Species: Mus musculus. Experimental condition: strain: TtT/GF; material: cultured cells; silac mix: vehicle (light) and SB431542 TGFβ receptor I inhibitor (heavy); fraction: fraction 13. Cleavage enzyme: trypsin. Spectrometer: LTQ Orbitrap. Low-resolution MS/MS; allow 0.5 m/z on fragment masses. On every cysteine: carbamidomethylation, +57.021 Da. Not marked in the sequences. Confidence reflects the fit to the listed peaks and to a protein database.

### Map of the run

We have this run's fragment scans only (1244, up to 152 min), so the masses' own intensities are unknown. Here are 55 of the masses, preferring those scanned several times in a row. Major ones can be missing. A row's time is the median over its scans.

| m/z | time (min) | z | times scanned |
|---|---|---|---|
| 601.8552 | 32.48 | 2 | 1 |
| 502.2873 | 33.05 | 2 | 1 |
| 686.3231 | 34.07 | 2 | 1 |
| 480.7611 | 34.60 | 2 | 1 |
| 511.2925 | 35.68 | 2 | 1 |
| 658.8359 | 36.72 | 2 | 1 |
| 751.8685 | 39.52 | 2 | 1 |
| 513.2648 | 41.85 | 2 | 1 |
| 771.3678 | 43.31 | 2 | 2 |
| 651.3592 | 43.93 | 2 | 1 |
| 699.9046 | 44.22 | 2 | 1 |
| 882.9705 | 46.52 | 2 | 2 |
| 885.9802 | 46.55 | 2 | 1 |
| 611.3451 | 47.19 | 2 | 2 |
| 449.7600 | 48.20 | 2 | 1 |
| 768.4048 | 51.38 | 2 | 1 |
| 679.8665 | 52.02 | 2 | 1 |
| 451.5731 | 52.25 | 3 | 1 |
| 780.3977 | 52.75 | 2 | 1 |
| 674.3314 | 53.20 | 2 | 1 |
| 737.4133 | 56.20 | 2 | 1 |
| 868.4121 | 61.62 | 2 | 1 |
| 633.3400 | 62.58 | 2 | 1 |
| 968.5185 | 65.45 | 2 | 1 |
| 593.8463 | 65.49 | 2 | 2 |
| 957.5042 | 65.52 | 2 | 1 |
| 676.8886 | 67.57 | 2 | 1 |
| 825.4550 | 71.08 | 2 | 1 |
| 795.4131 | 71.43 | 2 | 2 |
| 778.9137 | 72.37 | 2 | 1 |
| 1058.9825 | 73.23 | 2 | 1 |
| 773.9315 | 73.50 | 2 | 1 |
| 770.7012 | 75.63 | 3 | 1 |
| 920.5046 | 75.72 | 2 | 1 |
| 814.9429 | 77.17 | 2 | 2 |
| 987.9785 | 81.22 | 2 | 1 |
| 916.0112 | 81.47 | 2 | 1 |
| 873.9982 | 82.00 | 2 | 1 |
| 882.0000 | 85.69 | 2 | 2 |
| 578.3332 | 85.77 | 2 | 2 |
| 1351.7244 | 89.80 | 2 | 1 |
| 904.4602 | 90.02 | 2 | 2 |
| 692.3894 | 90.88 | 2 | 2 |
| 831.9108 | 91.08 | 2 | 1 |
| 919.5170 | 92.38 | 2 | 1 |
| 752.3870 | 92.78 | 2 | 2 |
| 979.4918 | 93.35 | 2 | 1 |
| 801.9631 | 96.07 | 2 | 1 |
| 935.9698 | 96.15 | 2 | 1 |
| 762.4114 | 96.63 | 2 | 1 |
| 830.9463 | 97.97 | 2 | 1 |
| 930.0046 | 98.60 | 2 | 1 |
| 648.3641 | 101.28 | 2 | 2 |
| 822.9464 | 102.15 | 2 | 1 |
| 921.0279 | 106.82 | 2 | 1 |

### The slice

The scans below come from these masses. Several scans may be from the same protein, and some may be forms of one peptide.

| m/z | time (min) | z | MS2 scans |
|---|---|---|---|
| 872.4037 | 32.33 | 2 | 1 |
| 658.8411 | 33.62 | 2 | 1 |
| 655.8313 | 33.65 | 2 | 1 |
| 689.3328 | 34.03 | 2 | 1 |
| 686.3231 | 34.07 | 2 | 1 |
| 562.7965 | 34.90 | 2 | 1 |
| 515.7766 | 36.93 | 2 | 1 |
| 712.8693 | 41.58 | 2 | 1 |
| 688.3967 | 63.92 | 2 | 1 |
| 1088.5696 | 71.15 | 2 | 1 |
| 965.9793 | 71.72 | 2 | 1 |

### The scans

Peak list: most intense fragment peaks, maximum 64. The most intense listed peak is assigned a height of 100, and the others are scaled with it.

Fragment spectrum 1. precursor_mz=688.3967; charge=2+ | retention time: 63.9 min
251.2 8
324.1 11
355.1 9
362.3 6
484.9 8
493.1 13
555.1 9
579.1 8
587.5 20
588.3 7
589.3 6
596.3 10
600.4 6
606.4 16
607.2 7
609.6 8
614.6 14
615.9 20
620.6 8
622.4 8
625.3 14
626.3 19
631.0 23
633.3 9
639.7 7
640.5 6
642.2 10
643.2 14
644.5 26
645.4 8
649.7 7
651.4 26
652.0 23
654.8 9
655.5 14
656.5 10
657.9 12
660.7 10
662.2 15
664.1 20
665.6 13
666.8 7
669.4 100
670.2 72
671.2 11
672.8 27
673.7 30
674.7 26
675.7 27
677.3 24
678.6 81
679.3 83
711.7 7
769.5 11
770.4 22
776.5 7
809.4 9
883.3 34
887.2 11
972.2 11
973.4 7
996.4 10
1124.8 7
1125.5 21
Ranked matches:
#1 HLEIIYAINQR(+6) (high)
Protein: Glycogen phosphorylase, brain form (Pygb, Q8CI94)
Matched peaks:
precursor-H2O²⁺	679.3
y7	883.3
y6	770.4
y9	1125.5
b5	606.4
b4	493.1
b6	769.5
y8	996.4
b2	251.2
b3-H2O	362.3

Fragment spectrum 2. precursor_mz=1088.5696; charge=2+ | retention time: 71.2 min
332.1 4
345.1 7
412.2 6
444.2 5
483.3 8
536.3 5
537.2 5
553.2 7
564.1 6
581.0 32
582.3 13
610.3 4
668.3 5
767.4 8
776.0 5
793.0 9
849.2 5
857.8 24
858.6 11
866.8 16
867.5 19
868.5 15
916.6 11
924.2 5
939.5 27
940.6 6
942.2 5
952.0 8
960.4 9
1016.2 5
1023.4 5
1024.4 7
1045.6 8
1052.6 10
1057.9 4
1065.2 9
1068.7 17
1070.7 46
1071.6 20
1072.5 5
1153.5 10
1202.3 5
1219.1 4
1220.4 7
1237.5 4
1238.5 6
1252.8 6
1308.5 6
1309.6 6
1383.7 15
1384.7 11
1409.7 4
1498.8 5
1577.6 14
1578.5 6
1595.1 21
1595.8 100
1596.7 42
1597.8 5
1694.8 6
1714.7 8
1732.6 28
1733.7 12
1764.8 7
Ranked matches:
#1 CLAVHPDMVTIATGQVAGTTK(+6) (high)
Protein: Echinoderm microtubule-associated protein-like 2 (Eml2, Q7TNG5)
Matched peaks:
y16	1595.8
y16 M+1	1596.7
b5	581.0
y17	1732.6
y10	939.5
y17-H2O²⁺	857.8
y17²⁺	866.8
y14	1383.7
b15-NH3	1577.6
y17 M+1	1733.7
y14 M+1	1384.7
y18²⁺	916.6
y11	1052.6
y12	1153.5
b7	793.0
y19²⁺	952.0
y5	483.3
y17-H2O	1714.7
y8	767.4
b3	345.1
b17	1764.8
a5	553.2
y10 M+1	940.6
b15-NH3 M+1	1578.5
y4	412.2
b12	1308.5
y13	1252.8
b9	1023.4
b8	924.2
y15	1498.8
b4	444.2
b11	1237.5
b13	1409.7

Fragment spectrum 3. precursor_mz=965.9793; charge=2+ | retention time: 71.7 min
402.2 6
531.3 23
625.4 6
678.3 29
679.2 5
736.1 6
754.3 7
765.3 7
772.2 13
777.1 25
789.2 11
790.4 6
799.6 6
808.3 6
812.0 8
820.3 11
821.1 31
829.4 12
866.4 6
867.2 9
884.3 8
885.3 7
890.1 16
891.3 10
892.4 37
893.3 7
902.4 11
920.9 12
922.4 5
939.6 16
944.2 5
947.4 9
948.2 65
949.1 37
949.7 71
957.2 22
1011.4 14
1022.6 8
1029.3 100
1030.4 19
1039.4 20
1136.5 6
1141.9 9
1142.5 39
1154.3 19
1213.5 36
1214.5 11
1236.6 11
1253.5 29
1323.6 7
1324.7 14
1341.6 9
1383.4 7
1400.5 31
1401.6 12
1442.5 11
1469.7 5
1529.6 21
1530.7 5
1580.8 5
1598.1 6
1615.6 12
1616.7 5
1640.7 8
Ranked matches:
#1 CLQSTQAIHDVFSQYK(+6) (high)
Protein: Actin-histidine N-methyltransferase (Setd3, Q91WC0)
Matched peaks:
y8	1029.3
y9	1142.5
y7	892.4
y10	1213.5
b12	1400.5
b11	1253.5
y5	678.3
y4	531.3
precursor-H2O²⁺	957.2
y13	1529.6
b9	1039.4
b10	1154.3
y8 M+1	1030.4
b15²⁺	890.1
y8-H2O or a9	1011.4
b7-NH3	772.2
y14²⁺	829.4
b12 M+1	1401.6
b14	1615.6
y12	1442.5
y10 M+1	1214.5
b7	789.2
y14-H2O²⁺	820.3
b8	902.4
y11	1341.6
b8-H2O	884.3
y14-NH3	1640.7
y11-H2O	1323.6
y7 M+1	893.3
y13²⁺	765.3
b3	402.2
b10-H2O	1136.5
b7 M+1	790.4
b14²⁺	808.3
y5 M+1	679.2
b13-H2O	1469.7
y13 M+1	1530.7
b14 M+1	1616.7

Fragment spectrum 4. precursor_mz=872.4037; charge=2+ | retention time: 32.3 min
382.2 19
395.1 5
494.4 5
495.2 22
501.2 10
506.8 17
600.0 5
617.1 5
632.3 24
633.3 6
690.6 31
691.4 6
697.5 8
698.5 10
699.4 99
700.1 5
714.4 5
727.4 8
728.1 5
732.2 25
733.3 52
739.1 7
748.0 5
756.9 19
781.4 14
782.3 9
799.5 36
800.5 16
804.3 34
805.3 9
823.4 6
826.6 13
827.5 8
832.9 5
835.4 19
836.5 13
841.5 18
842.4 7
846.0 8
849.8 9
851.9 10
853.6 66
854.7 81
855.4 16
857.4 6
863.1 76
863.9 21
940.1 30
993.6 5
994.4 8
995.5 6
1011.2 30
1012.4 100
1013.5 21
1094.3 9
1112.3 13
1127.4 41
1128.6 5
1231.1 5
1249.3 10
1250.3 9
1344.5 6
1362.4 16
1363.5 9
Ranked matches:
#1 ACDGNVDHAATHISNR(+6) (high)
Protein: NEDD8 ultimate buster 1 (Nub1, P54729)
Matched peaks:
y9	1012.4
y13²⁺	699.4
precursor-H2O²⁺	863.1
y6	733.3
y10	1127.4
y7	804.3
b10	1011.2
b9	940.1
b7	732.2
y5	632.3
y4	495.2
y9 M+1	1013.5
y3	382.2
y14²⁺	756.9
y9²⁺	506.8
b13	1362.4
b11	1112.3
b5-NH3	501.2
b12	1249.3
y7 M+1	805.3
b13 M+1	1363.5
b12 M+1	1250.3
b11-H2O	1094.3
y9-H2O	994.4
y5 M+1	633.3
b13-H2O	1344.5
y8-H2O	857.4
y10 M+1	1128.6
b6-NH3	600.0
b6	617.1

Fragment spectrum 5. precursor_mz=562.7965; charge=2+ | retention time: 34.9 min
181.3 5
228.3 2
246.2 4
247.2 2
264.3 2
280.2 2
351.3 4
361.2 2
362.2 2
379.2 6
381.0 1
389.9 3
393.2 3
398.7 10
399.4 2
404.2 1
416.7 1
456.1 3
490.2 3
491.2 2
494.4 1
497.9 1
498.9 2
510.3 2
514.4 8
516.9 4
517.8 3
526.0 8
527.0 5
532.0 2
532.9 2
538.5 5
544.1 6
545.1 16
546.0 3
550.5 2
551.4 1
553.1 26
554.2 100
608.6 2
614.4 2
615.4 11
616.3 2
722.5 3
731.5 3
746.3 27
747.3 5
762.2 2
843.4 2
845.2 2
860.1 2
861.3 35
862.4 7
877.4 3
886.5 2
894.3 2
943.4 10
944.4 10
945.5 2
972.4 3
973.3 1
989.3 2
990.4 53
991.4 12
Ranked matches:
#1 K(+6)EDMTYAVR(+6) (high)
Protein: Serine/arginine-rich splicing factor 1 (Srsf1, Q6PDM2)
Matched peaks:
precursor-H2O²⁺	554.2
y8	990.4
y7	861.3
y6	746.3
y8 M+1	991.4
y5	615.4
b8	944.4
y4	514.4
y7 M+1	862.4
b3	379.2
y1	181.3
y6 M+1	747.3
b2-H2O	246.2
y8-H2O	972.4
b3-H2O	361.2
y5 M+1	616.3
b8 M+1	945.5
y8-H2O M+1	973.3

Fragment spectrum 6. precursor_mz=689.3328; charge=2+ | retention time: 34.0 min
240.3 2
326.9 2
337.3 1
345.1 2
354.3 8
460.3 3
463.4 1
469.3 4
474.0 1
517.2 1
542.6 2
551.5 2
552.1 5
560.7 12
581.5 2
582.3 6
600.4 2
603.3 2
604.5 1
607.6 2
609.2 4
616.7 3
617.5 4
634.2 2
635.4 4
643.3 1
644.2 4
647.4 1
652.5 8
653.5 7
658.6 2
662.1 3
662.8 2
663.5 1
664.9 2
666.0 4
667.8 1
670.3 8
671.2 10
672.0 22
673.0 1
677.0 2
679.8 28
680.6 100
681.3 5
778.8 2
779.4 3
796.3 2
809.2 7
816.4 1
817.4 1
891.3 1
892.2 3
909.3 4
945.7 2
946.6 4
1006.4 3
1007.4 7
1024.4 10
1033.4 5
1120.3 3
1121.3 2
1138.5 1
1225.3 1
Ranked matches:
#1 CPSSHNILDNSK(+6) (high)
Protein: 7-methylguanosine phosphate-specific 5'-nucleotidase (Nt5c3b, Q3UFY7)
Matched peaks:
precursor-H2O²⁺	680.6
y10²⁺ or b10-H2O²⁺	560.7
b9	1024.4
y3	354.3
b9-NH3	1007.4
y5	582.3
y9	1033.4
y8	946.6
y4	469.3
y11²⁺	609.2
b8	909.3
b6-NH3	666.0
b7-NH3	779.4
b9-H2O	1006.4
b8-NH3	892.2
b3	345.1
b7	796.3

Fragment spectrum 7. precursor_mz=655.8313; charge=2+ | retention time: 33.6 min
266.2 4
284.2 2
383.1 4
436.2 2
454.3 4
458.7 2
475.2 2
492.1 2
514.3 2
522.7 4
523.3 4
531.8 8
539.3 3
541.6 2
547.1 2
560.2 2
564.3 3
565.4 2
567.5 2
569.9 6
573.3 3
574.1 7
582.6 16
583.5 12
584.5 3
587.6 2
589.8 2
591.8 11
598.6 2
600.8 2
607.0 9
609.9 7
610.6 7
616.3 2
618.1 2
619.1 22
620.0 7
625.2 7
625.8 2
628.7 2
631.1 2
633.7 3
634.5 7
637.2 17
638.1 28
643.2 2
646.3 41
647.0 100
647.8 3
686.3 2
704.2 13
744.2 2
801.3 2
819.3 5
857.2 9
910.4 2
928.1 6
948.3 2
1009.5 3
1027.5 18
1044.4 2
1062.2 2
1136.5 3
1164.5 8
Ranked matches:
#1 FTNEDHLAVHK (high)
Protein: Cyclic AMP-dependent transcription factor ATF-2 (Atf2, P16951) (or a close relative)
Matched peaks:
precursor-H2O²⁺	647.0
b9	1027.5
y10²⁺ or b10²⁺	582.6
y6	704.2
b5	607.0
b7	857.2
b10	1164.5
y9²⁺	531.8
b8	928.1
y7	819.3
y4	454.3
y3	383.1
a10	1136.5
y4-H2O	436.2
y7-H2O	801.3
b4	492.1
b6	744.2

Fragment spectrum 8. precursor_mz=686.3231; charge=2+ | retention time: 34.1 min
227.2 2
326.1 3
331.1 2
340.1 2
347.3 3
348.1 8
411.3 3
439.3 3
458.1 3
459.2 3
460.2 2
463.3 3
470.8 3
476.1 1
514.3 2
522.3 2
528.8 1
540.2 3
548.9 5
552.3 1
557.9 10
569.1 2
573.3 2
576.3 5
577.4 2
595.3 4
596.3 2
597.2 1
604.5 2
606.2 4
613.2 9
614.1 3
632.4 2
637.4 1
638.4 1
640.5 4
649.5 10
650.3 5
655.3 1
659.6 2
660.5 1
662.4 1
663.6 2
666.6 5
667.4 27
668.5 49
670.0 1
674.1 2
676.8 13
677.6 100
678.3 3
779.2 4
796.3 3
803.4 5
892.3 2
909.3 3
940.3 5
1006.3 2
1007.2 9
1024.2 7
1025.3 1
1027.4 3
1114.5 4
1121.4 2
Against scan 6, the neutral mass is about 6.02 Da lighter. Shared peaks include that scan's b7, b8 and b9. Moved by the same mass: scan 6's y3 to 348.1, y4 to 463.3, y5 to 576.3, y8 to 940.3, y9 to 1027.4.
Ranked matches:
#1 CPSSHNILDNSK (high)
Protein: 7-methylguanosine phosphate-specific 5'-nucleotidase (Nt5c3b, Q3UFY7)
Matched peaks:
precursor-H2O²⁺	677.6
y10²⁺	557.9
b9-NH3	1007.2
b11²⁺	613.2
y3	348.1
b9	1024.2
y7	803.4
y8	940.3
y5	576.3
y10	1114.5
b7-NH3	779.2
y11²⁺	606.2
y4	463.3
y9	1027.4
y8²⁺	470.8
b7	796.3
b8	909.3
y3-NH3	331.1
b9-H2O	1006.3
y9²⁺	514.3
y5 M+1	577.4
b9 M+1	1025.3

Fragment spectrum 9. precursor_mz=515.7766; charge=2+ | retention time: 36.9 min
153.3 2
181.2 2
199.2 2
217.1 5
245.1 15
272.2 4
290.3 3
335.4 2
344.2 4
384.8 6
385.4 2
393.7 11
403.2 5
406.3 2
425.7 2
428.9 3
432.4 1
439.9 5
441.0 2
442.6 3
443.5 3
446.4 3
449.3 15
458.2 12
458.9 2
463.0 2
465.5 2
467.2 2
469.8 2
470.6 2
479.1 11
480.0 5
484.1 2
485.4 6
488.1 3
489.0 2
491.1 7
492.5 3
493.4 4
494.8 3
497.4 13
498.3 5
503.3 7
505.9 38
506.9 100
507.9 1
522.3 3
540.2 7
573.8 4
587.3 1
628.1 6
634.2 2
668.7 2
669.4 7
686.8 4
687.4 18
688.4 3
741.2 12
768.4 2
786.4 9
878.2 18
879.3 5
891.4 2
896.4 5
Ranked matches:
#1 DEVFHIHK(+6) (high)
Protein: Nck-associated protein 1 (Nckap1, P28660)
Matched peaks:
precursor-H2O²⁺	506.9
b7	878.2
y5	687.4
y7-H2O²⁺	449.3
b2	245.1
y7²⁺	458.2
b6	741.2
y6²⁺	393.7
y6	786.4
y4	540.2
b4	491.1
b5	628.1
a2	217.1
b7 M+1	879.3
y3	403.2
y2	290.3
y5 M+1	688.4
y6-H2O	768.4

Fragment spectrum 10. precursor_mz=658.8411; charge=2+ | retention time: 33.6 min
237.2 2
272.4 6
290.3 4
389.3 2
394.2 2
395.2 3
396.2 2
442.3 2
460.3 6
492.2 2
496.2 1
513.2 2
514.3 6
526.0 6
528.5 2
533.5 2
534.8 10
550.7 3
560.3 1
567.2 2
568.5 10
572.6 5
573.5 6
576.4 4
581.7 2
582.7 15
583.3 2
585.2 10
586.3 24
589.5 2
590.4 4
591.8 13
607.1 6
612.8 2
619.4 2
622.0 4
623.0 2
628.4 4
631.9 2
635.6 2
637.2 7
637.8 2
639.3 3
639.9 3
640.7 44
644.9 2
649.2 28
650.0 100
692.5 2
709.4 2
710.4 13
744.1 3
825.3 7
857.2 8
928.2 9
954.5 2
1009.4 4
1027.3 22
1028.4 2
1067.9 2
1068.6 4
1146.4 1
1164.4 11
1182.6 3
Against scan 7, the neutral mass is about 6.02 Da heavier. Shared peaks include scan 7's b4, b5, b6, b7, b8, b9 and b10. Shifted by that mass, divided by the ion's charge: that scan's y4 to 460.3, y6 to 710.4, y7 to 825.3, y9²⁺ to 534.8.
Ranked matches:
#1 FTNEDHLAVHK(+6) (high)
Protein: Cyclic AMP-dependent transcription factor ATF-2 (Atf2, P16951) (or a close relative)
Matched peaks:
precursor-H2O²⁺	650.0
b9	1027.3
b10²⁺	582.7
y6	710.4
b10	1164.4
y9²⁺	534.8
y10²⁺	585.2
b8	928.2
b7	857.2
y7	825.3
b5	607.1
y4	460.3
b9-H2O	1009.4
y9	1068.6
b6	744.1
b9 M+1	1028.4
b4	492.2
b10-H2O	1146.4

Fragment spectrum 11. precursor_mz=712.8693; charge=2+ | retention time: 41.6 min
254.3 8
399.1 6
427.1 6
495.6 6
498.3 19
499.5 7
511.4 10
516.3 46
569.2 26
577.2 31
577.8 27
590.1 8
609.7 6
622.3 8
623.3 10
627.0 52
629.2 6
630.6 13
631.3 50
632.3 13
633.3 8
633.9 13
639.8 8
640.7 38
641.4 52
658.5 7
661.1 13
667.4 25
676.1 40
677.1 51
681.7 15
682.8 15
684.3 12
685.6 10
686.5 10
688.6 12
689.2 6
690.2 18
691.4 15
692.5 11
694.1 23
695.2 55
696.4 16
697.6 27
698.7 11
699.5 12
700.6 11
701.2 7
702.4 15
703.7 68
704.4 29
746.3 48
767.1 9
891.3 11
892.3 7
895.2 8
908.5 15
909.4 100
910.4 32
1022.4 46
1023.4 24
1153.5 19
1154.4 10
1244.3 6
Ranked matches:
#1 ATVMLYDDSNK(+6)R(+6) (high)
Protein: Vasodilator-stimulated phosphoprotein (Vasp, P70460)
Matched peaks:
y7	909.4
precursor-H2O²⁺	703.7
y10²⁺	627.0
y5	631.3
y6	746.3
y4	516.3
y8	1022.4
y7 M+1	910.4
y9²⁺	577.2
y8 M+1	1023.4
y9	1153.5
y4-H2O or b5-H2O	498.3
y5 M+1	632.3
b8-H2O or y7-H2O	891.3
y9 M+1	1154.4

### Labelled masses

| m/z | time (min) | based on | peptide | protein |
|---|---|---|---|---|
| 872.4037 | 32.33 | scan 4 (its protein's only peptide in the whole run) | ACDGNVDHAATHISNR(+6) | Nub1 (rests on one peptide) |
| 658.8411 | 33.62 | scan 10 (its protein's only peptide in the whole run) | FTNEDHLAVHK(+6) | Atf2 (or a close relative) (rests on one peptide) |
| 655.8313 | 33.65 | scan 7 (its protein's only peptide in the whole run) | FTNEDHLAVHK | Atf2 (or a close relative) (rests on one peptide) |
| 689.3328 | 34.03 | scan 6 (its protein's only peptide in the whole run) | CPSSHNILDNSK(+6) | Nt5c3b (rests on one peptide) |
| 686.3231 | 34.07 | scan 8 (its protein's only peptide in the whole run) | CPSSHNILDNSK | Nt5c3b (rests on one peptide) |
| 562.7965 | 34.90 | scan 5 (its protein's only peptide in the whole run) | K(+6)EDMTYAVR(+6) | Srsf1 (rests on one peptide) |
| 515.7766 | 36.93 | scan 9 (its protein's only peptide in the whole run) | DEVFHIHK(+6) | Nckap1 (rests on one peptide) |
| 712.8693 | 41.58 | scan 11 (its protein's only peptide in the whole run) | ATVMLYDDSNK(+6)R(+6) | Vasp (rests on one peptide) |
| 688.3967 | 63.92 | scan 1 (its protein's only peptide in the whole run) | HLEIIYAINQR(+6) | Pygb (rests on one peptide) |
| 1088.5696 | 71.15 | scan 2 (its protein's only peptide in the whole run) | CLAVHPDMVTIATGQVAGTTK(+6) | Eml2 (rests on one peptide) |
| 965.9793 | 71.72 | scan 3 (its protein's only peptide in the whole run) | CLQSTQAIHDVFSQYK(+6) | Setd3 (rests on one peptide) |